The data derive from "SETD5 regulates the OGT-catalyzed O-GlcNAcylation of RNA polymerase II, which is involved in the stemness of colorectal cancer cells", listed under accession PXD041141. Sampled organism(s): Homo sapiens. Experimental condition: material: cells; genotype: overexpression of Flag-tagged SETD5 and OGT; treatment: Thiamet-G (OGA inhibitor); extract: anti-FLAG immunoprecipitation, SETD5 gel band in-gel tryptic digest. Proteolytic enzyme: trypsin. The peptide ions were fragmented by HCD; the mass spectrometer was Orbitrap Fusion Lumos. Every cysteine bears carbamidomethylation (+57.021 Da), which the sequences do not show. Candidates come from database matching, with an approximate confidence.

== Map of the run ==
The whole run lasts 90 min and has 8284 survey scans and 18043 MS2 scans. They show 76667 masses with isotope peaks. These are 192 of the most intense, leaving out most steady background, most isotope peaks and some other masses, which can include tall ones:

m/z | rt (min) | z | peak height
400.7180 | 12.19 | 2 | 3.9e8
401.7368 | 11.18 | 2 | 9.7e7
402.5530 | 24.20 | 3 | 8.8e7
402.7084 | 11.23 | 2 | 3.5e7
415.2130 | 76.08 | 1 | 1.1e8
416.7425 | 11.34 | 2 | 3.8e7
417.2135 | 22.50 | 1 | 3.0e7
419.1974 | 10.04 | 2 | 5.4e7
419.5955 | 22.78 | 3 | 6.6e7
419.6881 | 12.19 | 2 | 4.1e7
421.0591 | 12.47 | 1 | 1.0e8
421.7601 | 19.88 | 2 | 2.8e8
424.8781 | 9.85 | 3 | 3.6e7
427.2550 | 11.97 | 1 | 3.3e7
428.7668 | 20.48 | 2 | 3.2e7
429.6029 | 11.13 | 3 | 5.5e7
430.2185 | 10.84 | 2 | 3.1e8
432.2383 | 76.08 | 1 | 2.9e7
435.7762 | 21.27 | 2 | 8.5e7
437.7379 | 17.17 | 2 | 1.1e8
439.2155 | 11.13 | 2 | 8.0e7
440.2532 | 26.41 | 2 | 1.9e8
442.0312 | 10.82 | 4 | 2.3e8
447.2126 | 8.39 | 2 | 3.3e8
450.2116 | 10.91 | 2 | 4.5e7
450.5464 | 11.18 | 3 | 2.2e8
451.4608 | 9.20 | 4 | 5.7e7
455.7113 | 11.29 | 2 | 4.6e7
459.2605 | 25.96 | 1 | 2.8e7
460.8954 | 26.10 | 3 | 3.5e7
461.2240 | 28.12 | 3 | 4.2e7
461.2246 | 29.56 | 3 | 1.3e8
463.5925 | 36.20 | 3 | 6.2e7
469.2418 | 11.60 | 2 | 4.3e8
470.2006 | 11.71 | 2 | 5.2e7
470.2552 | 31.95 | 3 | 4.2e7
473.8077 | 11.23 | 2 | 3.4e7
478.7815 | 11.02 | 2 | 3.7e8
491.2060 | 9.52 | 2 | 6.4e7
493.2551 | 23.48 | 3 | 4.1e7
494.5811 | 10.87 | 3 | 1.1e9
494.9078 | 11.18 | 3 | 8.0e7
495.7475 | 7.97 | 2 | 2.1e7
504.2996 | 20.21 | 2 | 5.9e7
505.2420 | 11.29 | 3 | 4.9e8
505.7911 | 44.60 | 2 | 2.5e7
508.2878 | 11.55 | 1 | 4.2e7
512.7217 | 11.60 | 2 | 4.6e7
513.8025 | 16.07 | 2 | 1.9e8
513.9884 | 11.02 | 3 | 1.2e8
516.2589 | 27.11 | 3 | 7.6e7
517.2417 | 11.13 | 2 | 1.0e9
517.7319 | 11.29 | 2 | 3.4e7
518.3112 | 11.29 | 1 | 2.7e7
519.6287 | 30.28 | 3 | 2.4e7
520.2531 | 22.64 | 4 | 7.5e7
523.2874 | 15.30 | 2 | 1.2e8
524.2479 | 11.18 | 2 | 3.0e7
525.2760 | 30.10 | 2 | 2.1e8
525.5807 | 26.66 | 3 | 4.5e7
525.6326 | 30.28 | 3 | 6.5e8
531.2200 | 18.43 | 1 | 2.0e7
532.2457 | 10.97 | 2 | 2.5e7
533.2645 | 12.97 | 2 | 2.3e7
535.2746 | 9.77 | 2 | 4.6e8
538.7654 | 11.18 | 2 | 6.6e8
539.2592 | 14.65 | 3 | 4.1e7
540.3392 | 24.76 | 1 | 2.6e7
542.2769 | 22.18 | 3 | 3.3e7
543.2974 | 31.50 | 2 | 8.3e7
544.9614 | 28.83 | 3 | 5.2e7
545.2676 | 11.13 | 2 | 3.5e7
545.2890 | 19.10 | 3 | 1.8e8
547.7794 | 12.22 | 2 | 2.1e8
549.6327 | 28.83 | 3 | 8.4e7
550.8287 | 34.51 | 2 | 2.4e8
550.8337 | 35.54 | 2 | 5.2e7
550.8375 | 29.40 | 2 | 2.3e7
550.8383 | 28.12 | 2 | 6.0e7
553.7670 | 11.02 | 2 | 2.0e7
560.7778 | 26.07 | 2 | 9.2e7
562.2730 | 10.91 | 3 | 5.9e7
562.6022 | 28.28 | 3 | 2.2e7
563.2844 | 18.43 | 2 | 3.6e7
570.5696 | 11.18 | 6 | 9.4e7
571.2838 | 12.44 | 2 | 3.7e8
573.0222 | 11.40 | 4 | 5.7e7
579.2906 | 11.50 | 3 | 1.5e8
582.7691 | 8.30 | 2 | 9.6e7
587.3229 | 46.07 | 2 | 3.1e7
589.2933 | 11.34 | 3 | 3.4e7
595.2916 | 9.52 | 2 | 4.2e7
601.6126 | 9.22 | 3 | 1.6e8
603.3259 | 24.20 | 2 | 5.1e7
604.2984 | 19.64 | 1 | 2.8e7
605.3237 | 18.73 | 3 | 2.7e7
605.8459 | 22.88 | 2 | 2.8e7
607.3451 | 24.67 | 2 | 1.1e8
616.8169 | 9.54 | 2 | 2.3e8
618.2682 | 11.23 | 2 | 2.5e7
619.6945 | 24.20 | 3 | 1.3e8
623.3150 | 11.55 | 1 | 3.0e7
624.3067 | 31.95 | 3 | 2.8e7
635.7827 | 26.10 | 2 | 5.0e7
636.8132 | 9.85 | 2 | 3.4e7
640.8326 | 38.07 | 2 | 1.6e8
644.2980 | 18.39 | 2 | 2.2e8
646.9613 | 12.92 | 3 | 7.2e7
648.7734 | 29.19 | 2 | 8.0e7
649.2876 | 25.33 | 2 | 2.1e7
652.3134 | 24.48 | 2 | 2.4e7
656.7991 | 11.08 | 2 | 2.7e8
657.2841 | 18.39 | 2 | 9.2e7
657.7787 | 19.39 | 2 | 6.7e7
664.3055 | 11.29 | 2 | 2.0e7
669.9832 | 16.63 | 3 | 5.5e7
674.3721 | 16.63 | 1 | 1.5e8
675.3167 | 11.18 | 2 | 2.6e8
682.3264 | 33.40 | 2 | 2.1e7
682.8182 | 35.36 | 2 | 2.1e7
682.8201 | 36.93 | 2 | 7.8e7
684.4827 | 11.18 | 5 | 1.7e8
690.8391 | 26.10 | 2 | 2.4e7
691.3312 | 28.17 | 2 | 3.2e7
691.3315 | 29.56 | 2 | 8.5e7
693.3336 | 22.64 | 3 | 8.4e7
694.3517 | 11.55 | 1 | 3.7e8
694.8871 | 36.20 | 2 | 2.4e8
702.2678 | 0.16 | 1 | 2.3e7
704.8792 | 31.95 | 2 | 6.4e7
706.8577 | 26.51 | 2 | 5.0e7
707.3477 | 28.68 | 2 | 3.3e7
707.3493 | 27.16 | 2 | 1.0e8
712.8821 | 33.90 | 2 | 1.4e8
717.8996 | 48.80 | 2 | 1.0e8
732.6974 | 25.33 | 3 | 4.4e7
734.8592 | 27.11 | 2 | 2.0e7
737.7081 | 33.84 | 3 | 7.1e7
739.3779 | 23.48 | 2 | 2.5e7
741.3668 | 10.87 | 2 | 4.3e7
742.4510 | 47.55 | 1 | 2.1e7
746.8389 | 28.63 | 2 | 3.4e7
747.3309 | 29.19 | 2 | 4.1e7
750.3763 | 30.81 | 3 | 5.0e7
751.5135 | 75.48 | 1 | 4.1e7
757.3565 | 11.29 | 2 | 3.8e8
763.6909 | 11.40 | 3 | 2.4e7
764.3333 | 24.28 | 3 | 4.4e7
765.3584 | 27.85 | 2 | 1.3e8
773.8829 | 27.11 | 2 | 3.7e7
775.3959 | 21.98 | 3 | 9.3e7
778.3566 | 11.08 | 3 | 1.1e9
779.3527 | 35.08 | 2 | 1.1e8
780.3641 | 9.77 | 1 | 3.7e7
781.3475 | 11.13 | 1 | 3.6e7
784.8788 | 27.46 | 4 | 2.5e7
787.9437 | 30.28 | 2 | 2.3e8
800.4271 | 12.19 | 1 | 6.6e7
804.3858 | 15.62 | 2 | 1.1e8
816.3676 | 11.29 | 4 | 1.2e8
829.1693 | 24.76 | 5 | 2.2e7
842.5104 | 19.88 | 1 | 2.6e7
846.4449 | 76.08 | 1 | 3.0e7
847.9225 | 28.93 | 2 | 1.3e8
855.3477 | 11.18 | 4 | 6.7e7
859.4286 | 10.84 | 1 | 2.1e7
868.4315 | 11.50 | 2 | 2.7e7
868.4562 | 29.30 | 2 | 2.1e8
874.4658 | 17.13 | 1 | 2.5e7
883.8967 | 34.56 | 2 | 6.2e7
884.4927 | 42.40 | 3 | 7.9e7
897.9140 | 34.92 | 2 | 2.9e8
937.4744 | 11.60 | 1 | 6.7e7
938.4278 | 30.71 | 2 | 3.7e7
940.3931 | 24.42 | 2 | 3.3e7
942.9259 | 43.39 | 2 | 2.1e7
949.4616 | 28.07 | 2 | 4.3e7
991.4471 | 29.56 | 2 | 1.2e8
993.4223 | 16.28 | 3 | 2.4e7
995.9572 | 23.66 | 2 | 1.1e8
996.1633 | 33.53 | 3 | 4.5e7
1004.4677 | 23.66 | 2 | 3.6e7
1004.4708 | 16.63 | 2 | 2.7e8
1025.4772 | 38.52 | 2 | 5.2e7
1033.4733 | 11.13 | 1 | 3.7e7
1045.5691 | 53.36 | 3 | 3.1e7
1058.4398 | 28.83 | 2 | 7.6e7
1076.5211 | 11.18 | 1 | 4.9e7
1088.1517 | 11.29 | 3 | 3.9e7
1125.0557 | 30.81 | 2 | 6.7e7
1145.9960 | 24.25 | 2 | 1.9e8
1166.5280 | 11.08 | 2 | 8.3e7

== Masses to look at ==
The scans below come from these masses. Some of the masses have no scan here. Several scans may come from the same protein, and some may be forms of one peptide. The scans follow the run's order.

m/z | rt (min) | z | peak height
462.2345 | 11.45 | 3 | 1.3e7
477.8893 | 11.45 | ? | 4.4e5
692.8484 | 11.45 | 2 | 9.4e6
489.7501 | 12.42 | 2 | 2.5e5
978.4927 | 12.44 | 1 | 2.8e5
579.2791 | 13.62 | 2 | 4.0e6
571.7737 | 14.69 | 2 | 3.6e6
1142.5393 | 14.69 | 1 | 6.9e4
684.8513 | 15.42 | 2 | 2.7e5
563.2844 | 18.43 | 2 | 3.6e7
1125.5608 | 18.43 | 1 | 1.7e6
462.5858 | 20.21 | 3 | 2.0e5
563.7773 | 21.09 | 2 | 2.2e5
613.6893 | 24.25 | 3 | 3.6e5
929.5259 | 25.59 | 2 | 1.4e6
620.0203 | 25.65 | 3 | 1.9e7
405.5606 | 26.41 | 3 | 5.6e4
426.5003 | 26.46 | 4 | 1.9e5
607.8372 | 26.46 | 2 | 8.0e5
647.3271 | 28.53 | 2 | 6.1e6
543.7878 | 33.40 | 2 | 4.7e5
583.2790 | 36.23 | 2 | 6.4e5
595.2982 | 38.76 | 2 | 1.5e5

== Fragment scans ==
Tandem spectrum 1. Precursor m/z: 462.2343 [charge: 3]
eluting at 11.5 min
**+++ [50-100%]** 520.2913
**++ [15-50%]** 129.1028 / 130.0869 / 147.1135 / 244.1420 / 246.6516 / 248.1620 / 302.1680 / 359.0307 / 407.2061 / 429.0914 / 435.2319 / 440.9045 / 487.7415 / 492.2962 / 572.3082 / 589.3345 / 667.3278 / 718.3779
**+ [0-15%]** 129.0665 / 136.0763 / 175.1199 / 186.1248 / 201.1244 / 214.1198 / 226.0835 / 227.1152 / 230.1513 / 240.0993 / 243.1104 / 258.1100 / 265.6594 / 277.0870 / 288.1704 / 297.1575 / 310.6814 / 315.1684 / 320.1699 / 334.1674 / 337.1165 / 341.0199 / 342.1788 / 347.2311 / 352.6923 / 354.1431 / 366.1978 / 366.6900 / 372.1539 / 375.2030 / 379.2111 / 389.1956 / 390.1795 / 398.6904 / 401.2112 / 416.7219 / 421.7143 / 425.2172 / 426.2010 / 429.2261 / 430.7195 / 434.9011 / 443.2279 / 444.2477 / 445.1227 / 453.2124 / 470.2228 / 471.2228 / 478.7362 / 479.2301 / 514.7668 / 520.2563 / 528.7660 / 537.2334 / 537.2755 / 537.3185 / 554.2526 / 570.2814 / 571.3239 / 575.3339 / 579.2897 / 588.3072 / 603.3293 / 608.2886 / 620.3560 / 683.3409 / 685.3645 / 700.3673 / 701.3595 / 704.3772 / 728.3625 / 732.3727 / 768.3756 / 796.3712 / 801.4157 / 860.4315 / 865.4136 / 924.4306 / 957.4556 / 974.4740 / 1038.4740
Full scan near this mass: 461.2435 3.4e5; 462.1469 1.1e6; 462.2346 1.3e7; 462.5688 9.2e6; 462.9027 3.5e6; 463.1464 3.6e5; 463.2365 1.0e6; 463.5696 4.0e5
Leading candidate: SRYLM[Oxidation]EQNVTK
Estimated probability: 0.99
Source protein: Histone-lysine N-methyltransferase SETD5 (SETD5, Q9C0A6)
Ions assigned: 520.2913: b4+, 407.2061: b3+, 248.1620: y2+, 718.3779: y6+, 667.3278: b5+, 492.2962: a4+, 147.1135: y1+, 440.9045: precursor-CH4SO+++, 129.1028: y1-H2O+, 244.1420: b2+, 572.3082: y5-NH3+, 130.0869: y1-NH3+, 589.3345: y5+, 700.3673: y6-H2O+, 227.1152: b2-NH3+, 603.3293: b5-CH4SO+, 136.0763: immonium Y, 347.2311: y3+, 796.3712: b6+, 379.2111: a3+, 354.1431: int EQN-H2O, 230.1513: y2-H2O+, 240.0993: int EQ-H2O, 334.1674: b5++, 186.1248: int NV-CO, 732.3727: b6-CH4SO+, 974.4740: b8-CH4SO+, 571.3239: y5-H2O+, 865.4136: y7+, 214.1198: int NV, 1038.4740: b8+, 372.1539: int EQN, 444.2477: y4-NH3+, 277.0870: int M[Oxidation]E, 768.3756: a6+, 801.4157: y7-CH4SO+, 243.1104: int QN, 258.1100: int EQ, 924.4306: b7+, 860.4315: b7-CH4SO+, 297.1575: int NVT-H2O, 342.1788: int QNV, 315.1684: int NVT, 443.2279: int QNVT, 398.6904: b6++, 471.2228: int EQNV, 390.1795: b3-NH3+, 389.1956: b3-H2O+, 201.1244: int VT

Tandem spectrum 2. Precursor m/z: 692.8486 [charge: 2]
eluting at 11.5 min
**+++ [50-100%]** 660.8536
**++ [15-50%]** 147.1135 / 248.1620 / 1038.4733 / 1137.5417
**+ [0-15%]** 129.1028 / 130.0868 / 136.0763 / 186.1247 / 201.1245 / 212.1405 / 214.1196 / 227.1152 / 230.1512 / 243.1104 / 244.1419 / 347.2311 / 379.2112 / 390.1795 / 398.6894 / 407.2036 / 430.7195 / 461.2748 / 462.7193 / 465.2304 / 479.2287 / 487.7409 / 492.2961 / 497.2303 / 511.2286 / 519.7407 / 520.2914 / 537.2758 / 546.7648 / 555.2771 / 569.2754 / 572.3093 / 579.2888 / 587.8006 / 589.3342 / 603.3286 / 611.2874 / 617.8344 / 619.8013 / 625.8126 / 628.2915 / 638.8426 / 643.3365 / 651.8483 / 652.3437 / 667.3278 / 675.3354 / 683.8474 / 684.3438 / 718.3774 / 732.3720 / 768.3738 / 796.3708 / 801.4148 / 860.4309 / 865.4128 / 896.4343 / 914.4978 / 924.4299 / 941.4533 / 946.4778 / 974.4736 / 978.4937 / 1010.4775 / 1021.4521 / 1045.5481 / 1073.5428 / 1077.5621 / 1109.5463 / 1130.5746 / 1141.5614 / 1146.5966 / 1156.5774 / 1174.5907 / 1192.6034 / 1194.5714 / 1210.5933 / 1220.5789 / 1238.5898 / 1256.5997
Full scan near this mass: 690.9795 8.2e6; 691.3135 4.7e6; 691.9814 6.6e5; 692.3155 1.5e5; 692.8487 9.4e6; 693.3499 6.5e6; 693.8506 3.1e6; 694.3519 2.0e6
Same neutral mass as scan 1, in a different charge state and at about the same time. The peaks in common include that scan's b7+, b8+, y1+, y2+, y3+, y5+, y6+ and y7+.
Leading candidate: SRYLM[Oxidation]EQNVTK
Estimated probability: 0.99
Source protein: Histone-lysine N-methyltransferase SETD5 (SETD5, Q9C0A6)
Ions assigned: 660.8536: precursor-CH4SO++, 248.1620: y2+, 1038.4733: b8+, 1137.5417: b9+, 147.1135: y1+, 1109.5463: a9+, 974.4736: b8-CH4SO+, 129.1028: y1-H2O+, 1073.5428: b9-CH4SO+, 924.4299: b7+, 519.7407: b8++, 667.3278: b5+, 796.3708: b6+, 684.3438: precursor-NH3++, 1238.5898: b10+, 130.0868: y1-NH3+, 569.2754: b9++, 520.2914: b4+, 230.1512: y2-H2O+, 227.1152: b2-NH3+, 1174.5907: b10-CH4SO+, 683.8474: precursor-H2O++, 860.4309: b7-CH4SO+, 347.2311: y3+, 732.3720: b6-CH4SO+, 407.2036: b3+, 619.8013: b10++, 244.1419: b2+, 461.2748: y4+, 589.3342: y5+, 379.2112: a3+, 462.7193: b7++, 511.2286: b8-NH3++, 611.2874: b10-NH3++, 718.3774: y6+, 1077.5621: y9-CH4SO+, 603.3286: b5-CH4SO+, 1141.5614: y9+, 492.2961: a4+, 865.4128: y7+, 390.1795: b3-NH3+, 1210.5933: a10+, 1010.4775: a8+, 398.6894: b6++, 801.4148: y7-CH4SO+, 768.3738: a6+, 186.1247: int NV-CO, 1220.5789: b10-H2O+, 1021.4521: b8-NH3+, 978.4937: y8+, 201.1245: int VT, 136.0763: immonium Y, 243.1104: int QN, 914.4978: y8-CH4SO+, 214.1196: int NV, 572.3093: y5-NH3+, 896.4343: a7+

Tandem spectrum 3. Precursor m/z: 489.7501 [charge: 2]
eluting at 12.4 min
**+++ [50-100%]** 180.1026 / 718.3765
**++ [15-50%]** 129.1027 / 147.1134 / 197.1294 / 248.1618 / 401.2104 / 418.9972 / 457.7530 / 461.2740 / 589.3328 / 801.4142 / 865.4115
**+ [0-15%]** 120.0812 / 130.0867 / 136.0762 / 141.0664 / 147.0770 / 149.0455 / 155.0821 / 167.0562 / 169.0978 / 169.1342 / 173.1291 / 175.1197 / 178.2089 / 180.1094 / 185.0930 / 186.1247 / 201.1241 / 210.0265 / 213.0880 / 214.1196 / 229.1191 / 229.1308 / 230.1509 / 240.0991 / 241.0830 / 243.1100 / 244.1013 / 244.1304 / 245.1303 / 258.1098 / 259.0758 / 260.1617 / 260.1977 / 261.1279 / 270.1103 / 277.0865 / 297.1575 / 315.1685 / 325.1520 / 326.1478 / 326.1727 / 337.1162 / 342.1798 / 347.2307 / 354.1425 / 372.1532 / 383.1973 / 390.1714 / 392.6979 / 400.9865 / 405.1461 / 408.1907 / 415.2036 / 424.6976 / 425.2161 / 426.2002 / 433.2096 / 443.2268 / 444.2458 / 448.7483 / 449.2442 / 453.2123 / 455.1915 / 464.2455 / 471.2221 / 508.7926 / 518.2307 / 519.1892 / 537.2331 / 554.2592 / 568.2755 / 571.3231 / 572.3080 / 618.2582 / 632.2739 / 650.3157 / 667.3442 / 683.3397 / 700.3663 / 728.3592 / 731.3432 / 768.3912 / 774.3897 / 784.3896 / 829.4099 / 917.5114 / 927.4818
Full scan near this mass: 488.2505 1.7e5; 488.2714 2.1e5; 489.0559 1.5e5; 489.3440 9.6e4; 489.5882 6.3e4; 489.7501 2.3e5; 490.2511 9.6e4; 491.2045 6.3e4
Against scan 1, the neutral mass is about 406.20 Da lighter. Recurring here: scan 1's y1+, y2+, y3+, y5+, y6+ and y7+. Shifted by that mass: scan 1's b5+ to 261.1279 (b2+ here), b6+ to 390.1714 (b3+ here), b7+ to 518.2307 (b4+ here), b8+ to 632.2739 (b5+ here).
Leading candidate: LM[Oxidation]EQNVTK
Estimated probability: 0.99
Source protein: Histone-lysine N-methyltransferase SETD5 (SETD5, Q9C0A6)
Ions assigned: 718.3765: y6+, 248.1618: y2+, 865.4115: y7+, 801.4142: y7-CH4SO+, 147.1134: y1+, 457.7530: precursor-CH4SO++, 197.1294: b2-CH4SO+, 129.1027: y1-H2O+, 401.2104: y7-CH4SO++, 589.3328: y5+, 461.2740: y4+, 261.1279: b2+, 700.3663: y6-H2O+, 354.1425: int EQN-H2O, 130.0867: y1-NH3+, 372.1532: int EQN, 433.2096: y7++, 347.2307: y3+, 572.3080: y5-NH3+, 471.2221: int EQNV, 230.1509: y2-H2O+, 568.2755: b5-CH4SO+, 667.3442: b6-CH4SO+, 632.2739: b5+, 443.2268: int QNVT, 519.1892: int M[Oxidation]EQN, 405.1461: int M[Oxidation]EQ, 342.1798: int QNV, 390.1714: b3+, 326.1727: b3-CH4SO+, 731.3432: b6+, 297.1575: int NVT-H2O, 315.1685: int NVT, 518.2307: b4+, 424.6976: y7-NH3++, 571.3231: y5-H2O+, 444.2458: y4-NH3+, 768.3912: b7-CH4SO+

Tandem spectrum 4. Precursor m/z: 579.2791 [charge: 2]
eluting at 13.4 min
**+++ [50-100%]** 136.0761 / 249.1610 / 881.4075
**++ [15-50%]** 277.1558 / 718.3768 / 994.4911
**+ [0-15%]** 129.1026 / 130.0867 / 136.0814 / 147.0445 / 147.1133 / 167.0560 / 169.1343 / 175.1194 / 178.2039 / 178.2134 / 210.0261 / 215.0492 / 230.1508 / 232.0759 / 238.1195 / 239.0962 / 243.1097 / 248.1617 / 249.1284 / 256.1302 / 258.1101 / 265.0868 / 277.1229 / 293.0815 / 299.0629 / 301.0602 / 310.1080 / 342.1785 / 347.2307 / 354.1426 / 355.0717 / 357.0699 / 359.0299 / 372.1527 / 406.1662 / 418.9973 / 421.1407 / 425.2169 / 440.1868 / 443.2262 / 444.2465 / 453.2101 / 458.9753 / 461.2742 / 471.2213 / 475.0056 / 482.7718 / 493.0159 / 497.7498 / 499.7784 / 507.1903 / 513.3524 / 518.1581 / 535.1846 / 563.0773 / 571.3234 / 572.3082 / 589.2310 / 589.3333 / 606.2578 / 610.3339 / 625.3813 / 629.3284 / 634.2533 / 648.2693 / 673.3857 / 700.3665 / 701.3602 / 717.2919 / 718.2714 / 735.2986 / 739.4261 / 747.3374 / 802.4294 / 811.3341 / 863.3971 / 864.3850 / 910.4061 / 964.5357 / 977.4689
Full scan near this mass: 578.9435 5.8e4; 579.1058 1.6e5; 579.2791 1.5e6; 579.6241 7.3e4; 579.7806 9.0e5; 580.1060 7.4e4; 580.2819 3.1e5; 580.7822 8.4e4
Relative to scan 3, the neutral mass is about 179.06 Da heavier. Shared peaks include scan 3's y1+, y2+, y3+, y4+, y5+ and y6+. Shifted by that mass: that scan's b2+ to 440.1868 (b3+ here), b5+ to 811.3341 (b6+ here), b6+ to 910.4061 (b7+ here).
Leading candidate: YLM[Dioxidation]EQNVTK
Estimated probability: 0.90
Source protein: Histone-lysine N-methyltransferase SETD5 (SETD5, Q9C0A6)
Ions assigned: 881.4075: y7+, 136.0761: immonium Y, 249.1610: a2+, 994.4911: y8+, 718.3768: y6+, 277.1558: b2+, 248.1617: y2+, 535.1846: int M[Dioxidation]EQN, 589.3333: y5+, 147.1133: y1+, 440.1868: b3+, 497.7498: y8++, 461.2742: y4+, 277.1229: int LM[Dioxidation], 864.3850: y7-NH3+, 129.1026: y1-H2O+, 293.0815: int M[Dioxidation]E, 421.1407: int M[Dioxidation]EQ, 347.2307: y3+, 863.3971: y7-H2O+, 700.3665: y6-H2O+, 130.0867: y1-NH3+, 572.3082: y5-NH3+, 249.1284: int LM[Dioxidation]-CO, 243.1097: int QN, 265.0868: int M[Dioxidation]E-CO, 354.1426: int EQN-H2O, 372.1527: int EQN, 977.4689: y8-NH3+, 230.1508: y2-H2O+, 443.2262: int QNVT, 444.2465: y4-NH3+, 910.4061: b7+, 406.1662: int LM[Dioxidation]E, 811.3341: b6+, 342.1785: int QNV, 571.3234: y5-H2O+, 258.1101: int EQ, 471.2213: int EQNV

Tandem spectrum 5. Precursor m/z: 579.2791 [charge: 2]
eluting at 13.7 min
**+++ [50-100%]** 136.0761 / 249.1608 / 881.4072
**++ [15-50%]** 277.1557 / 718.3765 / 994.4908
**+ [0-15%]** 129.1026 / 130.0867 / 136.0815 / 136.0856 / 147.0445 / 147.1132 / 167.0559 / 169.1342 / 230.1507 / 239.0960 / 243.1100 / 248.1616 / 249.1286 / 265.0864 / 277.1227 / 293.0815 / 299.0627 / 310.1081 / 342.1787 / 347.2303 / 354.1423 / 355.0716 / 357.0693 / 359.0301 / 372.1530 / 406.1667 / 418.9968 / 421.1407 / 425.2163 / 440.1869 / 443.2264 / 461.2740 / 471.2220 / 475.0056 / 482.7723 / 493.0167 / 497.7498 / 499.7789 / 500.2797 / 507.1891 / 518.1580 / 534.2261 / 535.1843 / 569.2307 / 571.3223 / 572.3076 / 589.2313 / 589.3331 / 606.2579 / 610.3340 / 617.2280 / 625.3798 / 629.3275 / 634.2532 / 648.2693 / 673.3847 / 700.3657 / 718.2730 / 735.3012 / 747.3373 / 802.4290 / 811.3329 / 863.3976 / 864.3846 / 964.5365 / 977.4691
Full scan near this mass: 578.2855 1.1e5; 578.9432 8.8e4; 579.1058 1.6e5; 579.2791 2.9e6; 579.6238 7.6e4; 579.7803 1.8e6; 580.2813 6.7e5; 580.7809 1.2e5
Same precursor as scan 4 and at about the same time. Shared peaks include that scan's y2+, y3+, y4+, y5+, y6+, y7+, y8+ and y8++.
Leading candidate: YLM[Dioxidation]EQNVTK
Estimated probability: 0.90
Source protein: Histone-lysine N-methyltransferase SETD5 (SETD5, Q9C0A6)
Ions assigned: 881.4072: y7+, 136.0761: immonium Y, 249.1608: a2+, 994.4908: y8+, 718.3765: y6+, 277.1557: b2+, 248.1616: y2+, 440.1869: b3+, 589.3331: y5+, 461.2740: y4+, 535.1843: int M[Dioxidation]EQN, 277.1227: int LM[Dioxidation], 147.1132: y1+, 497.7498: y8++, 864.3846: y7-NH3+, 293.0815: int M[Dioxidation]E, 347.2303: y3+, 421.1407: int M[Dioxidation]EQ, 700.3657: y6-H2O+, 129.1026: y1-H2O+, 572.3076: y5-NH3+, 863.3976: y7-H2O+, 130.0867: y1-NH3+, 249.1286: int LM[Dioxidation]-CO, 354.1423: int EQN-H2O, 230.1507: y2-H2O+, 243.1100: int QN, 265.0864: int M[Dioxidation]E-CO, 406.1667: int LM[Dioxidation]E, 571.3223: y5-H2O+, 811.3329: b6+, 372.1530: int EQN, 977.4691: y8-NH3+, 569.2307: b4+, 342.1787: int QNV, 443.2264: int QNVT, 534.2261: int LM[Dioxidation]EQ, 471.2220: int EQNV

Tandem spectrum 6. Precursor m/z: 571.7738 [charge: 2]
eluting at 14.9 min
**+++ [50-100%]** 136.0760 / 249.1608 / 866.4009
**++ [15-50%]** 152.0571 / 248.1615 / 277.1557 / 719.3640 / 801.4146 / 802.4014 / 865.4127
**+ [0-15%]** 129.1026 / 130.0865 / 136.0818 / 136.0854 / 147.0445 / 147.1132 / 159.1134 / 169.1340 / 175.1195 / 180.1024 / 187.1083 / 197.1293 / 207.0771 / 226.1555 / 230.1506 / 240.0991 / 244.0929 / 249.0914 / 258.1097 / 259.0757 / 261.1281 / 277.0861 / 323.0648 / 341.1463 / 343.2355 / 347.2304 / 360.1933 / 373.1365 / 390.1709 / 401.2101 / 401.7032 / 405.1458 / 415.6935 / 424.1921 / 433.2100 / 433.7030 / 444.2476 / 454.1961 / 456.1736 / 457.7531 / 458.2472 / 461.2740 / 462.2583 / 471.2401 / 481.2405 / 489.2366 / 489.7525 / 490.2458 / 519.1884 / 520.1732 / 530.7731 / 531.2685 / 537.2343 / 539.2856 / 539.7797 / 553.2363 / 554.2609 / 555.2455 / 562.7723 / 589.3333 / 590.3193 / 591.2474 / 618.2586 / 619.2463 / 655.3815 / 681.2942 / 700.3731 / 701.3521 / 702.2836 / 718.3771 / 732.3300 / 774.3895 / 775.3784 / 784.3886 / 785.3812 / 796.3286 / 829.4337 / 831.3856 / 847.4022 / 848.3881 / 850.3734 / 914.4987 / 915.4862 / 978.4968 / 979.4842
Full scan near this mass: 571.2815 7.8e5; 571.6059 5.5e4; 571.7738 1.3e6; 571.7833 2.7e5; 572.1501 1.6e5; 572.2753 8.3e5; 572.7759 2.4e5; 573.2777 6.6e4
Compared with scan 3, this peptide measures about 164.05 Da heavier. Recurring here: that scan's y1+, y2+ and y3+. Shifted by that mass: scan 3's b5+ to 796.3286 (b6+ here).
Leading candidate: YLM[Oxidation]EQN[Deamidated]VTK
Estimated probability: 0.85
Other candidates: YLM[Oxidation]EQ[Deamidated]NVTK 0.10
Source protein: Histone-lysine N-methyltransferase SETD5 (SETD5, Q9C0A6)
Ions assigned under the best match: 249.1608: a2+, 136.0760: immonium Y, 866.4009: y7+, 802.4014: y7-CH4SO+, 719.3640: y6+, 277.1557: b2+, 248.1615: y2+, 147.1132: y1+, 462.2583: y4+, 979.4842: y8+, 347.2304: y3+, 490.2458: y8++, 590.3193: y5+, 424.1921: b3+, 539.7797: precursor-CH4SO++, 401.7032: y7-CH4SO++, 129.1026: y1-H2O+, 458.2472: y8-CH4SO++, 915.4862: y8-CH4SO+, 433.7030: y7++, 701.3521: y6-H2O+, 277.0861: int M[Oxidation]E, 130.0865: y1-NH3+, 520.1732: int M[Oxidation]EQN[Deamidated], 360.1933: b3-CH4SO+, 230.1506: y2-H2O+, 405.1458: int M[Oxidation]EQ, 848.3881: y7-H2O+, 261.1281: int LM[Oxidation], 258.1097: int EQ, 553.2363: b4+, 249.0914: int M[Oxidation]E-CO, 732.3300: b6-CH4SO+, 444.2476: y4-H2O+, 390.1709: int LM[Oxidation]E, 562.7723: precursor-H2O++, 796.3286: b6+, 373.1365: int EQN[Deamidated], 481.2405: y8-H2O++, 259.0757: int M[Oxidation]E-H2O, 681.2942: b5+, 244.0929: int QN[Deamidated], 489.2366: b4-CH4SO+, 240.0991: int EQ-H2O

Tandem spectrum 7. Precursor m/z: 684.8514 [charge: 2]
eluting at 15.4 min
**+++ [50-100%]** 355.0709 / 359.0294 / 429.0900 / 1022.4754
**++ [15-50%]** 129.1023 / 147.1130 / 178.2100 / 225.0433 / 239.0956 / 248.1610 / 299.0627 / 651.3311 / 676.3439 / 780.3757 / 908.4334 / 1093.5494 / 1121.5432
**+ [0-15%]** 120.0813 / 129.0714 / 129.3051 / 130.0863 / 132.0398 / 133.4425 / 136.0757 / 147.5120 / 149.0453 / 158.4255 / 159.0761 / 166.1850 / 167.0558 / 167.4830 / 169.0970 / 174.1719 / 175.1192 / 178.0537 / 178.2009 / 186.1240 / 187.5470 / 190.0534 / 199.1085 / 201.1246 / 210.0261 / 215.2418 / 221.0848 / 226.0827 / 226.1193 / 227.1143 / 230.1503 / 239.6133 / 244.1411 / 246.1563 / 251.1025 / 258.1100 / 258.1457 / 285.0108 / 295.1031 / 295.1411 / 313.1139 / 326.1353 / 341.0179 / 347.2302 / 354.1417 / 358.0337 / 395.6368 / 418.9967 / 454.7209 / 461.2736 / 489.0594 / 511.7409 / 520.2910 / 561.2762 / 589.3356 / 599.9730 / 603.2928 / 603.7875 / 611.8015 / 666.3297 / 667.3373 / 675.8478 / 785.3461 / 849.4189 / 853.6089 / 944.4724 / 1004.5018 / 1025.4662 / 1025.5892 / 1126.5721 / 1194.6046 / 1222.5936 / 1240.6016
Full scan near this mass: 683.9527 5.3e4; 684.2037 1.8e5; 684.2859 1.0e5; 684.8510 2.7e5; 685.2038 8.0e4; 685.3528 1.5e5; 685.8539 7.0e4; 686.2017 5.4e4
Against scan 1, this peptide measures about 15.99 Da lighter. Shared peaks include that scan's b2+, b4+, y1+, y2+, y3+ and y5+. Shifted by that mass: that scan's b5+ to 651.3311, b6+ to 780.3757, b7+ to 908.4334, b8+ to 1022.4754, y7+ to 849.4189.
Leading candidate: SRYLMEQNVTK
Estimated probability: 0.99
Source protein: Histone-lysine N-methyltransferase SETD5 (SETD5, Q9C0A6)
Ions assigned: 1022.4754: b8+, 248.1610: y2+, 129.1023: y1-H2O+, 1121.5432: b9+, 1093.5494: a9+, 780.3757: b6+, 908.4334: b7+, 147.1130: y1+, 651.3311: b5+, 676.3439: precursor-NH3++, 130.0863: y1-NH3+, 1222.5936: b10+, 230.1503: y2-H2O+, 136.0757: immonium Y, 561.2762: b9++, 511.7409: b8++, 347.2302: y3+, 244.1411: b2+, 227.1143: b2-NH3+, 520.2910: b4+, 611.8015: b10++, 675.8478: precursor-H2O++, 849.4189: y7+, 461.2736: y4+, 454.7209: b7++, 589.3356: y5+, 1194.6046: a10+, 603.2928: b10-NH3++

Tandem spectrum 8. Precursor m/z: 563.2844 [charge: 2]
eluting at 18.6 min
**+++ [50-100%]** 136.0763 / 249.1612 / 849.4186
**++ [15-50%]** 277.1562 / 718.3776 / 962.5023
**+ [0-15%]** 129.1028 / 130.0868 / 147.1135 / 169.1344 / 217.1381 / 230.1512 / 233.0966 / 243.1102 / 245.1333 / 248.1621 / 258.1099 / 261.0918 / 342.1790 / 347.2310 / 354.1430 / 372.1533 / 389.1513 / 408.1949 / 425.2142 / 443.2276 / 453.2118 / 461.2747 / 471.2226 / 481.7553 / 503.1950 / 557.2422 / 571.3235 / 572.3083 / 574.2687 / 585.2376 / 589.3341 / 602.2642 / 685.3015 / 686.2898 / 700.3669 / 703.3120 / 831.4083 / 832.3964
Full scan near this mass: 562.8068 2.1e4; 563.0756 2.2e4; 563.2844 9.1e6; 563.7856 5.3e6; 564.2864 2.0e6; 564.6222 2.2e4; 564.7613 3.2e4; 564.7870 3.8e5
Against scan 4, the neutral mass is about 31.99 Da lighter. Shared peaks include scan 4's b2+, y1+, y2+, y3+, y4+, y5+ and y6+. Moved by the same mass, divided by the ion's charge: that scan's b3+ to 408.1949, y7+ to 849.4186, y8+ to 962.5023, y8++ to 481.7553.
Leading candidate: YLMEQNVTK
Estimated probability: 0.99
Source protein: Histone-lysine N-methyltransferase SETD5 (SETD5, Q9C0A6)
Ions assigned: 849.4186: y7+, 249.1612: a2+, 136.0763: immonium Y, 718.3776: y6+, 277.1562: b2+, 962.5023: y8+, 589.3341: y5+, 248.1621: y2+, 461.2747: y4+, 503.1950: int MEQN, 425.2142: y7++, 572.3083: y5-NH3+, 700.3669: y6-H2O+, 832.3964: y7-NH3+, 347.2310: y3+, 147.1135: y1+, 261.0918: int ME, 217.1381: int LM-CO, 389.1513: int MEQ, 831.4083: y7-H2O+, 354.1430: int EQN-H2O, 243.1102: int QN, 571.3235: y5-H2O+, 342.1790: int QNV, 233.0966: int ME-CO, 471.2226: int EQNV, 372.1533: int EQN, 129.1028: y1-H2O+, 408.1949: b3+, 130.0868: y1-NH3+, 481.7553: y8++, 245.1333: int LM, 443.2276: int QNVT, 230.1512: y2-H2O+, 258.1099: int EQ

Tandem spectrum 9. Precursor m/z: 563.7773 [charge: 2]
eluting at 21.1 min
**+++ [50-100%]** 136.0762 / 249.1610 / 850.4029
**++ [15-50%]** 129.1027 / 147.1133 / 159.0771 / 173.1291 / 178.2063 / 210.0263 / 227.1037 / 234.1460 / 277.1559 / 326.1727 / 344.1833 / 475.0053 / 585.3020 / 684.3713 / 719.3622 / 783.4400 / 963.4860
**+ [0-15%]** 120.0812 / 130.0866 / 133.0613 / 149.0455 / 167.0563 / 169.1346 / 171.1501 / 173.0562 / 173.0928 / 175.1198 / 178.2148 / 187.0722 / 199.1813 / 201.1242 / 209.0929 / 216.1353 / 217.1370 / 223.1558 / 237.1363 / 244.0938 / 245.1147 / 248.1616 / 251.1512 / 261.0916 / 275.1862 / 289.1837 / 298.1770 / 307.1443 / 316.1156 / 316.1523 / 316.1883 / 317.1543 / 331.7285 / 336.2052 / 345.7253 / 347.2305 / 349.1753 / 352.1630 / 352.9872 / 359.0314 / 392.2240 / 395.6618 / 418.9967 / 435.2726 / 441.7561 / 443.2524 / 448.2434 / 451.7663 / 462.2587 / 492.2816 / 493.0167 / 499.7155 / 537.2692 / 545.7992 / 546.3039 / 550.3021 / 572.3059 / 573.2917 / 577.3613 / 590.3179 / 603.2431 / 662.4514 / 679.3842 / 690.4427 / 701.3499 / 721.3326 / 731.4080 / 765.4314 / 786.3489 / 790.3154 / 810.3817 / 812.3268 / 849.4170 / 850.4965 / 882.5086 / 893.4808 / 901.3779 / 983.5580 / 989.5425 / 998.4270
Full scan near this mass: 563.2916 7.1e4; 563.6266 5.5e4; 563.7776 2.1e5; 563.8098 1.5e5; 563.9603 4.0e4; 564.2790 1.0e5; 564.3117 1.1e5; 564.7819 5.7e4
Relative to scan 8, this peptide measures about 0.99 Da heavier. The peaks in common include that scan's b2+, y1+, y2+ and y3+. Shifted by that mass: that scan's y4+ to 462.2587, y5+ to 590.3179, y6+ to 719.3622, y7+ to 850.4029, y8+ to 963.4860.
Leading candidate: YLMEQN[Deamidated]VTK
Estimated probability: 0.99
Source protein: Histone-lysine N-methyltransferase SETD5 (SETD5, Q9C0A6)
Ions assigned: 249.1610: a2+, 136.0762: immonium Y, 850.4029: y7+, 277.1559: b2+, 719.3622: y6+, 129.1027: y1-H2O+, 147.1133: y1+, 963.4860: y8+, 462.2587: y4+, 347.2305: y3+, 248.1616: y2+, 590.3179: y5+, 573.2917: y5-NH3+, 130.0866: y1-NH3+, 316.1523: int N[Deamidated]VT, 701.3499: y6-H2O+, 572.3059: y5-H2O+

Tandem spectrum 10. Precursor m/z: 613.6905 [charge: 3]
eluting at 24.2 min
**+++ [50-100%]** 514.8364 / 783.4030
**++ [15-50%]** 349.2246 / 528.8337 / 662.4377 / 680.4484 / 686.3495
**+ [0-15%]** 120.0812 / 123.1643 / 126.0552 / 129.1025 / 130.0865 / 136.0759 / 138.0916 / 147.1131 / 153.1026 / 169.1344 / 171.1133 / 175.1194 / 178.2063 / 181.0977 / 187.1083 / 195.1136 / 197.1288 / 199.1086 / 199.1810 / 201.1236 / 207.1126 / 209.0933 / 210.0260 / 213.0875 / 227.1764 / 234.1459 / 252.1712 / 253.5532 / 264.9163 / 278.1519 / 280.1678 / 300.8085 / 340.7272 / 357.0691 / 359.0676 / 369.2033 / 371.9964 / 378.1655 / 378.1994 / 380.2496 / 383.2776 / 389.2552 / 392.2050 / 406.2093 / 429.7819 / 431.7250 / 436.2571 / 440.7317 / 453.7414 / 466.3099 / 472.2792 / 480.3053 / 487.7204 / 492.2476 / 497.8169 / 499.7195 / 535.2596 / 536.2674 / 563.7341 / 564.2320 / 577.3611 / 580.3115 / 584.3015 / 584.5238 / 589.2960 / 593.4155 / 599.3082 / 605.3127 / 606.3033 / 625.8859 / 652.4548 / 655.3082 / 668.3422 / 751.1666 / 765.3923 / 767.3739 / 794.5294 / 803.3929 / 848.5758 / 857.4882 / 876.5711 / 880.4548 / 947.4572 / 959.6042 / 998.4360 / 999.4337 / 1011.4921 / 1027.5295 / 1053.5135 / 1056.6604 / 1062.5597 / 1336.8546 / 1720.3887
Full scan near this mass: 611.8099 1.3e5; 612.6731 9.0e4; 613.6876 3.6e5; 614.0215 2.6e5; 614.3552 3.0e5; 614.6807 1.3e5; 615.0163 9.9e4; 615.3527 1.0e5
Leading candidate: LLRPLSPVT[Dehydrated]PPPPNSGSK
Estimated probability: 0.90
Source protein: Histone-lysine N-methyltransferase SETD5 (SETD5, Q9C0A6)
Ions assigned: 783.4030: y8+, 680.4484: b6+, 528.8337: b10++, 686.3495: y7+, 662.4377: b6-H2O+, 589.2960: y6+, 383.2776: b3+, 129.1025: y1-H2O+, 199.1810: a2+, 181.0977: int T[Dehydrated]P, 147.1131: y1+, 440.7317: y9++, 1056.6604: b10+, 880.4548: y9+, 765.3923: y8-H2O+, 153.1026: int T[Dehydrated]P-CO, 876.5711: b8+, 593.4155: b5+, 392.2050: y8++, 652.4548: a6+, 580.3115: y12++, 959.6042: b9+, 389.2552: b7++, 577.3611: b11++, 380.2496: b7-H2O++, 848.5758: a8+, 668.3422: y7-H2O+, 201.1236: int LS, 378.1994: y4+, 227.1764: b2+, 340.7272: b6++, 492.2476: y5+, 280.1678: int PVT[Dehydrated], 130.0865: y1-NH3+, 197.1288: int PV, 625.8859: b12++, 406.2093: int PPPN, 480.3053: b9++, 278.1519: int T[Dehydrated]PP, 234.1459: y2+, 1062.5597: y11+, 169.1344: int PV-CO, 431.7250: y9-H2O++, 195.1136: int PP, 429.7819: b8-H2O++

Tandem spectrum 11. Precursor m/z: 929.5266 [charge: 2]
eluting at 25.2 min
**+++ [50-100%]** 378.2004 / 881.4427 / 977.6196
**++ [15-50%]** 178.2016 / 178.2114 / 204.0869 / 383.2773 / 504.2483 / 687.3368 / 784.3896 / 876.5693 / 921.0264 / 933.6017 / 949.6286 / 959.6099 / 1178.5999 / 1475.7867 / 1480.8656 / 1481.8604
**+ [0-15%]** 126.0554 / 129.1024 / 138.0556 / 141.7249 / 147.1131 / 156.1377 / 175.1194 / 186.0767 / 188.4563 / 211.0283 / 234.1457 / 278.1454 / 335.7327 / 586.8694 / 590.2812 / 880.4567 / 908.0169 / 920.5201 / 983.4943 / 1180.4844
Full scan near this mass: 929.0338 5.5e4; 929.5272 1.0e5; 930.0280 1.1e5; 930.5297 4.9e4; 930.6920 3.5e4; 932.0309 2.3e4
Compared with scan 10, this peptide measures about 18.99 Da heavier. Shared peaks include scan 10's b3+, b8+, y1+, y2+ and y4+.
Leading candidate: LLRPLSPVTPPPPN[Deamidated]SGSK
Estimated probability: 0.99
Source protein: Histone-lysine N-methyltransferase SETD5 (SETD5, Q9C0A6)
Ions assigned: 881.4427: y9+, 977.6196: b9+, 378.2004: y4+, 687.3368: y7+, 1481.8604: b14+ isotope, 784.3896: y8+, 959.6099: b9-H2O+, 383.2773: b3+, 921.0264: precursor-NH3++, 949.6286: a9+, 876.5693: b8+, 1480.8656: b14+, 1475.7867: y15+, 1178.5999: y12+, 504.2483: int PPPPN[Deamidated], 920.5201: precursor-H2O++, 129.1024: y1-H2O+, 590.2812: y6+, 147.1131: y1+, 234.1457: y2+

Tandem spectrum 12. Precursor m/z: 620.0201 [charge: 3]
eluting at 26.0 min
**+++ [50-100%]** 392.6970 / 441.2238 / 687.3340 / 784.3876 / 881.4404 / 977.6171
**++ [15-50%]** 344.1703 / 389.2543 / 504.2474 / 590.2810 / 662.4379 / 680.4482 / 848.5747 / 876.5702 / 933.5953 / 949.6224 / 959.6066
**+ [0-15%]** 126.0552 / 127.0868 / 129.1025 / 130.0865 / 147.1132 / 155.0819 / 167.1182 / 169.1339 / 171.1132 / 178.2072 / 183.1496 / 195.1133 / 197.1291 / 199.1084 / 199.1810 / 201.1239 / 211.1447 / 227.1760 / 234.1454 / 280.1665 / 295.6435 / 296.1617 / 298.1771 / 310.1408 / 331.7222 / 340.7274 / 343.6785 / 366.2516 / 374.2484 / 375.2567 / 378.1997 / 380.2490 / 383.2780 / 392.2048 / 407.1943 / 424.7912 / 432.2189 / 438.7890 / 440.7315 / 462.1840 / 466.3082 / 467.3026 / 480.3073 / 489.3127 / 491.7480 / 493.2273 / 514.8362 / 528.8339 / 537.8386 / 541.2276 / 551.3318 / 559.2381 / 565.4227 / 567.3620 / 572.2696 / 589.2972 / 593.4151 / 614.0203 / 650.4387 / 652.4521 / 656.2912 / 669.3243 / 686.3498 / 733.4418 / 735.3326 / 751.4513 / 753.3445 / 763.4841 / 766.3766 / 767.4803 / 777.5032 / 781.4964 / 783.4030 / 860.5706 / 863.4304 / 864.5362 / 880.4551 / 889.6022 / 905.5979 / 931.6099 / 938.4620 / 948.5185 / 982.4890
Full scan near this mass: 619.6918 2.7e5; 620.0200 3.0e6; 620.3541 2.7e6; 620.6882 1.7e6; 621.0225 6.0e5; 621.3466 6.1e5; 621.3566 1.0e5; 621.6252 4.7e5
Same neutral mass as scan 11, in a different charge state. Recurring here: scan 11's b9+, y1+, y2+, y4+, y6+, y7+, y8+ and y9+.
Leading candidate: LLRPLSPVTPPPPN[Deamidated]SGSK
Estimated probability: 0.99
Source protein: Histone-lysine N-methyltransferase SETD5 (SETD5, Q9C0A6)
Ions assigned: 441.2238: y9++, 784.3876: y8+, 977.6171: b9+, 687.3340: y7+, 881.4404: y9+, 392.6970: y8++, 876.5702: b8+, 680.4482: b6+, 959.6066: b9-H2O+, 949.6224: a9+, 662.4379: b6-H2O+, 848.5747: a8+, 344.1703: y7++, 590.2810: y6+, 389.2543: b7++, 504.2474: int PPPPN[Deamidated], 378.1997: y4+, 489.3127: b9++, 298.1771: int PLS, 171.1132: int TP-CO, 380.2490: b7-H2O++, 195.1133: int PP, 982.4890: y10+, 493.2273: y5+, 383.2780: b3+, 407.1943: int PPPN[Deamidated], 199.1084: int TP, 169.1339: int PV-CO, 669.3243: y7-H2O+, 528.8339: b10-H2O++, 280.1665: int PLS-H2O, 766.3766: y8-H2O+, 197.1291: int PV, 167.1182: int PP-CO, 863.4304: y9-H2O+, 129.1025: y1-H2O+, 491.7480: y10++, 593.4151: b5+, 480.3073: b9-H2O++, 438.7890: b8++, 183.1496: int PL-CO, 310.1408: int PPN[Deamidated], 211.1447: int PL, 147.1132: y1+, 199.1810: a2+, 340.7274: b6++, 331.7222: b6-H2O++, 572.2696: y6-H2O+, 366.2516: b3-NH3+, 652.4521: a6+, 614.0203: precursor-H2O+++, 201.1239: int LS, 777.5032: b7+, 537.8386: b10++, 227.1760: b2+, 130.0865: y1-NH3+, 432.2189: y9-H2O++, 295.6435: y6++, 296.1617: int TPP, 541.2276: int PPN[Deamidated]SGS, 234.1454: y2+, 565.4227: a5+

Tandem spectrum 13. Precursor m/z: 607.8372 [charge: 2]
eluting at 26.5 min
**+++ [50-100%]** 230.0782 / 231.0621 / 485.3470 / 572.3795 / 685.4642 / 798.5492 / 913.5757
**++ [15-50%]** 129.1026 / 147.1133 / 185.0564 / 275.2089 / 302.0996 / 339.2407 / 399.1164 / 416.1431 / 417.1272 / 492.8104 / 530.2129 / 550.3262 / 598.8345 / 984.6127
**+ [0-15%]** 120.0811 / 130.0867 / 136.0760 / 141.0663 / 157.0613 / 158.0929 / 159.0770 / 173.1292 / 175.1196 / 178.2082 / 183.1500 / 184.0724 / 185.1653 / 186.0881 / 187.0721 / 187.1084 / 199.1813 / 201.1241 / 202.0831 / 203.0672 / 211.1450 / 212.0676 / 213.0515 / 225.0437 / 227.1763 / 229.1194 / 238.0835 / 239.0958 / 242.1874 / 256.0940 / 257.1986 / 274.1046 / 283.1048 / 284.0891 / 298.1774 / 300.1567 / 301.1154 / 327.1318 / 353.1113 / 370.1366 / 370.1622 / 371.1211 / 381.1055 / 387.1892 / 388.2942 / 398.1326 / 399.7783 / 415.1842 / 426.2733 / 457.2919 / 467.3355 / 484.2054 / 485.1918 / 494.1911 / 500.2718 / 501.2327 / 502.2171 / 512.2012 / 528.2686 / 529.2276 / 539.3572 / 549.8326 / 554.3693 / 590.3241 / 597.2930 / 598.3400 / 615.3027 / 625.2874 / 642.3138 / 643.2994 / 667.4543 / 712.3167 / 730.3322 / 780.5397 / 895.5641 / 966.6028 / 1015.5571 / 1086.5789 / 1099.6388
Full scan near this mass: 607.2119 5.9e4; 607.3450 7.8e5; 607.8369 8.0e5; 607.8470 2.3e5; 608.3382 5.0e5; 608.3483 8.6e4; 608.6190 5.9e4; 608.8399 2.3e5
Leading candidate: DN[Deamidated]ADLLSPLKK
Estimated probability: 0.98
Source protein: Histone-lysine N-methyltransferase SETD5 (SETD5, Q9C0A6)
Ions assigned: 572.3795: y5+, 685.4642: y6+, 913.5757: y8+, 485.3470: y4+, 798.5492: y7+, 231.0621: b2+, 984.6127: y9+, 417.1272: b4+, 339.2407: int PLK, 302.0996: b3+, 129.1026: y1-H2O+, 492.8104: y9++, 550.3262: y10++, 275.2089: y2+, 147.1133: y1+, 399.1164: b4-H2O+, 530.2129: b5+, 598.8345: precursor-H2O++, 512.2012: b5-H2O+, 274.1046: a3+, 130.0867: y1-NH3+, 426.2733: int SPLK, 298.1774: int LSP, 502.2171: a5+, 457.2919: y8++, 203.0672: a2+, 211.1450: int PL, 201.1241: int LS, 895.5641: y8-H2O+, 284.0891: b3-H2O+, 554.3693: y5-H2O+, 1099.6388: y10+, 667.4543: y6-H2O+, 159.0770: int N[Deamidated]A-CO, 187.0721: int N[Deamidated]A, 213.0515: b2-H2O+, 300.1567: int ADL, 643.2994: b6+, 399.7783: y7++, 229.1194: int DL, 415.1842: int N[Deamidated]ADL, 730.3322: b7+, 615.3027: a6+, 388.2942: y3+, 242.1874: int LK, 183.1500: int PL-CO, 966.6028: y9-H2O+, 625.2874: b6-H2O+, 173.1292: int LS-CO, 257.1986: y2-H2O+, 780.5397: y7-H2O+, 712.3167: b7-H2O+, 467.3355: y4-H2O+, 199.1813: int LL-CO, 227.1763: int LL

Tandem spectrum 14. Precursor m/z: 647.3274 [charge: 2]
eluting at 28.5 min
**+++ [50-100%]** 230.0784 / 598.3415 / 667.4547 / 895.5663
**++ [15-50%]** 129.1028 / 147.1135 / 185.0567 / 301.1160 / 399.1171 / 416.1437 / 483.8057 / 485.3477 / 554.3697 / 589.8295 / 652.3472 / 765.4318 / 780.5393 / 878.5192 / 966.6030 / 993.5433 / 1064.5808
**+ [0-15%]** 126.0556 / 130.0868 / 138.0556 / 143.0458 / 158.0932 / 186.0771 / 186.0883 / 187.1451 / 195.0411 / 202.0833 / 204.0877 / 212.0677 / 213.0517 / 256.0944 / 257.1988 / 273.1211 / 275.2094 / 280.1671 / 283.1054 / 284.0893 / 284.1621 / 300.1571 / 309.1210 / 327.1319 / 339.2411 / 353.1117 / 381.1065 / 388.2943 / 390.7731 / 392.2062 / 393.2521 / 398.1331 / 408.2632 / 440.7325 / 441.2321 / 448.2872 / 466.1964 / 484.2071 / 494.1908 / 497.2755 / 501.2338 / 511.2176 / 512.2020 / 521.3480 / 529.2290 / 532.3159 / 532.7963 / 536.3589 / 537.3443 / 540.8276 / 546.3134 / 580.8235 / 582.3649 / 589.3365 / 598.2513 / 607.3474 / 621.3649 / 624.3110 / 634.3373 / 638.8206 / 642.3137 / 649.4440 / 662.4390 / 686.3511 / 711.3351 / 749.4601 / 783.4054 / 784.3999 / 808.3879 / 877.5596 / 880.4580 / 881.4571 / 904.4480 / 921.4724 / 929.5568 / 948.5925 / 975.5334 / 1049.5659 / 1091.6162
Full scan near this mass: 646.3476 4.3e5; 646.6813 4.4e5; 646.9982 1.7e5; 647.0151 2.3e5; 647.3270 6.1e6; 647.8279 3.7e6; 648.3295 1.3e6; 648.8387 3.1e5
Against scan 13, this peptide measures about 78.98 Da heavier. The peaks in common include scan 13's y1+, y2+, y3+ and y4+.
Leading candidate: DNADLLS[Phospho]PLKK
Estimated probability: 0.99
Source protein: Histone-lysine N-methyltransferase SETD5 (SETD5, Q9C0A6)
Ions assigned: 230.0784: b2+, 598.3415: precursor-H3PO4++, 667.4547: y6-H3PO4+, 895.5663: y8-H3PO4+, 416.1437: b4+, 780.5393: y7-H3PO4+, 966.6030: y9-H3PO4+, 485.3477: y4+, 993.5433: y8+, 301.1160: b3+, 147.1135: y1+, 554.3697: y5-H3PO4+, 652.3472: y5+, 399.1171: b4-NH3+, 129.1028: y1-H2O+, 765.4318: y6+, 878.5192: y7+, 1064.5808: y9+, 483.8057: y9-H3PO4++, 275.2094: y2+, 212.0677: b2-H2O+, 213.0517: b2-NH3+, 529.2290: b5+, 202.0833: a2+, 540.8276: y10-H3PO4++, 130.0868: y1-NH3+, 284.0893: b3-NH3+, 339.2411: int PLK, 512.2020: b5-NH3+, 501.2338: a5+, 921.4724: b9-H3PO4+, 532.7963: y9++, 398.1331: b4-H2O+, 634.3373: y5-H2O+, 186.0883: int NA, 283.1054: b3-H2O+, 638.8206: precursor-NH3++, 390.7731: y7-H3PO4++, 1049.5659: b10-H3PO4+, 448.2872: y8-H3PO4++, 808.3879: b8-H3PO4+, 257.1988: y2-H2O+, 388.2943: y3+, 300.1571: int ADL, 711.3351: b7-H3PO4+, 158.0932: int NA-CO, 642.3137: b6+, 975.5334: y8-H2O+, 511.2176: b5-H2O+, 273.1211: a3+, 497.2755: y8++

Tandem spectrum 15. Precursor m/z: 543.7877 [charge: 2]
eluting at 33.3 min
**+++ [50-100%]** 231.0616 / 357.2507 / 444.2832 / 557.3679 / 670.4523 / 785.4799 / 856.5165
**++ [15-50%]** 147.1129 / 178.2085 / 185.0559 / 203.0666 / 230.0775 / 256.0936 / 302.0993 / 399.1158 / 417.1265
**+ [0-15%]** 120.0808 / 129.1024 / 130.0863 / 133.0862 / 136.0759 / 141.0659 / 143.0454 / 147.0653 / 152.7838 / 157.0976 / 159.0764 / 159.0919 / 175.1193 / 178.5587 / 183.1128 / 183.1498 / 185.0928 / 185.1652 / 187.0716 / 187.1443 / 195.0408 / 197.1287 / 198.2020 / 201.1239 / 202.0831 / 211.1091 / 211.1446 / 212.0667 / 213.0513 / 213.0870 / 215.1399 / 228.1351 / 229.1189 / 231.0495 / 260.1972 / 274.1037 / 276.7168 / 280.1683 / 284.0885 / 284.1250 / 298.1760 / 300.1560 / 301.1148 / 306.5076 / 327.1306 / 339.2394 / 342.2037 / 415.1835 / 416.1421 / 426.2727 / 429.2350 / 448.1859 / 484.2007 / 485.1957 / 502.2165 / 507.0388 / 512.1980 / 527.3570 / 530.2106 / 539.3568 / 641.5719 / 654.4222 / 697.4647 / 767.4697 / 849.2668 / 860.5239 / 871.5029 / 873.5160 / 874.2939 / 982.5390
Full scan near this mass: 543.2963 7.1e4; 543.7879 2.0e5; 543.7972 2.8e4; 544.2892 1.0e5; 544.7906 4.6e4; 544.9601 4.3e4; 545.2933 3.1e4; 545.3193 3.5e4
Against scan 13, this peptide measures about 128.10 Da lighter. The peaks in common include that scan's b2+, b3+, b4+, b5+ and y1+. Moved by the same mass: that scan's y3+ to 260.1972 (y2+ here), y4+ to 357.2507 (y3+ here), y5+ to 444.2832 (y4+ here), y6+ to 557.3679 (y5+ here), y7+ to 670.4523 (y6+ here).
Leading candidate: DN[Deamidated]ADLLSPLK
Estimated probability: 0.98
Source protein: Histone-lysine N-methyltransferase SETD5 (SETD5, Q9C0A6)
Ions assigned: 785.4799: y7+, 444.2832: y4+, 357.2507: y3+, 231.0616: b2+, 557.3679: y5+, 670.4523: y6+, 856.5165: y8+, 417.1265: b4+, 302.0993: b3+, 203.0666: a2+, 399.1158: b4-H2O+, 147.1129: y1+, 274.1037: a3+, 129.1024: y1-H2O+, 201.1239: int LS, 284.0885: b3-H2O+, 530.2106: b5+, 229.1189: int DL, 260.1972: y2+, 130.0863: y1-NH3+, 211.1446: int PL, 539.3568: y5-H2O+, 159.0764: int N[Deamidated]A-CO, 183.1498: int PL-CO, 213.0513: b2-H2O+, 426.2727: y4-H2O+, 300.1560: int ADL, 298.1760: int LSP, 502.2165: a5+, 415.1835: int N[Deamidated]ADL, 280.1683: int LSP-H2O, 185.0928: int SP, 512.1980: b5-H2O+, 429.2350: int DLLS, 767.4697: y7-H2O+, 339.2394: y3-H2O+, 157.0976: int SP-CO, 342.2037: int DLL, 187.0716: int N[Deamidated]A, 183.1128: int LS-H2O

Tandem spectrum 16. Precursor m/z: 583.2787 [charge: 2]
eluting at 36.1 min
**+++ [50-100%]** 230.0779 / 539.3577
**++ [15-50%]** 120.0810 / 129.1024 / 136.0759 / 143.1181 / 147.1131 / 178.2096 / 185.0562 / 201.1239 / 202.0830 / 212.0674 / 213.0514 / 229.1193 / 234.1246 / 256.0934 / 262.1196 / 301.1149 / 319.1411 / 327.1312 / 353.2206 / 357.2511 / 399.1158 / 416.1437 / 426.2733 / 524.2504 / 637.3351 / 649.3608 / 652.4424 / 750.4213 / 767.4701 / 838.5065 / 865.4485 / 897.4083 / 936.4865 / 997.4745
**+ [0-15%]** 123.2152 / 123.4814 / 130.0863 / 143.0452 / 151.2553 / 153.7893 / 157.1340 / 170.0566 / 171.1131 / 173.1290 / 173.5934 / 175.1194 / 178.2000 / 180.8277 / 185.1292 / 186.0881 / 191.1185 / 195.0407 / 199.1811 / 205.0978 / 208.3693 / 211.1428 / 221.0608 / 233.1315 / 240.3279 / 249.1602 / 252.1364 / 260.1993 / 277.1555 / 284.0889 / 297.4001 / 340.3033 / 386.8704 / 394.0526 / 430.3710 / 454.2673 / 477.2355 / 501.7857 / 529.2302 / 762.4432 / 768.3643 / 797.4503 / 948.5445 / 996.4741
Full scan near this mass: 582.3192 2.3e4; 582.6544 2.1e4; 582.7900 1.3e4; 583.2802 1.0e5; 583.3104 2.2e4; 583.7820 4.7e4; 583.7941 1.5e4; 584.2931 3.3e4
Against scan 14, the neutral mass is about 128.10 Da lighter. The peaks in common include that scan's b2+, b3+, b4+, b5+ and y1+. Shifted by that mass: scan 14's y3+ to 260.1993 (y2+ here), y4+ to 357.2511 (y3+ here), y5+ to 524.2504 (y4+ here), y6+ to 637.3351 (y5+ here), y7+ to 750.4213 (y6+ here).
Leading candidate: DNADLLS[Phospho]PLK
Estimated probability: 0.99
Source protein: Histone-lysine N-methyltransferase SETD5 (SETD5, Q9C0A6)
Ions assigned: 230.0779: b2+, 539.3577: y5-H3PO4+, 357.2511: y3+, 767.4701: y7-H3PO4+, 652.4424: y6-H3PO4+, 838.5065: y8-H3PO4+, 865.4485: y7+, 426.2733: y4-H3PO4+, 936.4865: y8+, 399.1158: b4-NH3+, 212.0674: b2-H2O+, 524.2504: y4+, 750.4213: y6+, 637.3351: y5+, 147.1131: y1+, 202.0830: a2+, 229.1193: int DL, 201.1239: int DL-CO, 416.1437: b4+, 213.0514: b2-NH3+, 301.1149: b3+, 129.1024: y1-H2O+, 284.0889: b3-NH3+, 130.0863: y1-NH3+, 529.2302: b5+, 186.0881: int NA, 260.1993: y2+

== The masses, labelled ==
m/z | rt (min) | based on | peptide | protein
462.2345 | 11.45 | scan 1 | SRYLM[Oxidation]EQNVTK | SETD5
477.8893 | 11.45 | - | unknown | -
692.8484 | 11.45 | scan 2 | SRYLM[Oxidation]EQNVTK | SETD5
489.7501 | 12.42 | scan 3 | LM[Oxidation]EQNVTK | SETD5
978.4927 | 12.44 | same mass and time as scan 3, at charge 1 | LM[Oxidation]EQNVTK | SETD5
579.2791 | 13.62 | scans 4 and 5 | YLM[Dioxidation]EQNVTK | SETD5
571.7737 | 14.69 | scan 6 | YLM[Oxidation]EQN[Deamidated]VTK (site uncertain) | SETD5
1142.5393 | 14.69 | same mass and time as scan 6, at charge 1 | YLM[Oxidation]EQN[Deamidated]VTK (site uncertain) | SETD5
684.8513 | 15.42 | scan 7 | SRYLMEQNVTK | SETD5
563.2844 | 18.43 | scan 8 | YLMEQNVTK | SETD5
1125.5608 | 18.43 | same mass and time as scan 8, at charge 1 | YLMEQNVTK | SETD5
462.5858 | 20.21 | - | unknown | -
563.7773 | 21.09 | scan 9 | YLMEQN[Deamidated]VTK | SETD5
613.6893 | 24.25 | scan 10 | LLRPLSPVT[Dehydrated]PPPPNSGSK | SETD5
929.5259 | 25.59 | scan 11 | LLRPLSPVTPPPPN[Deamidated]SGSK | SETD5
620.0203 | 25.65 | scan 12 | LLRPLSPVTPPPPN[Deamidated]SGSK | SETD5
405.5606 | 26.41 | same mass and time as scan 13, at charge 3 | DN[Deamidated]ADLLSPLKK | SETD5
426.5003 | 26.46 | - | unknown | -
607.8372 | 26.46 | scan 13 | DN[Deamidated]ADLLSPLKK | SETD5
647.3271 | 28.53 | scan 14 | DNADLLS[Phospho]PLKK | SETD5
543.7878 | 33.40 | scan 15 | DN[Deamidated]ADLLSPLK | SETD5
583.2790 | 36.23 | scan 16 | DNADLLS[Phospho]PLK | SETD5
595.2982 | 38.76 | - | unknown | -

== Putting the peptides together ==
- Scans 1, 2, 3, 4, 5, 6, 7, 8, 9, 10, 11, 12, 13, 14, 15 and 16: 6 peptides of Histone-lysine N-methyltransferase SETD5 (SETD5, Q9C0A6). These scans cover residues 823-833 and 836-864 of its 1442 residues.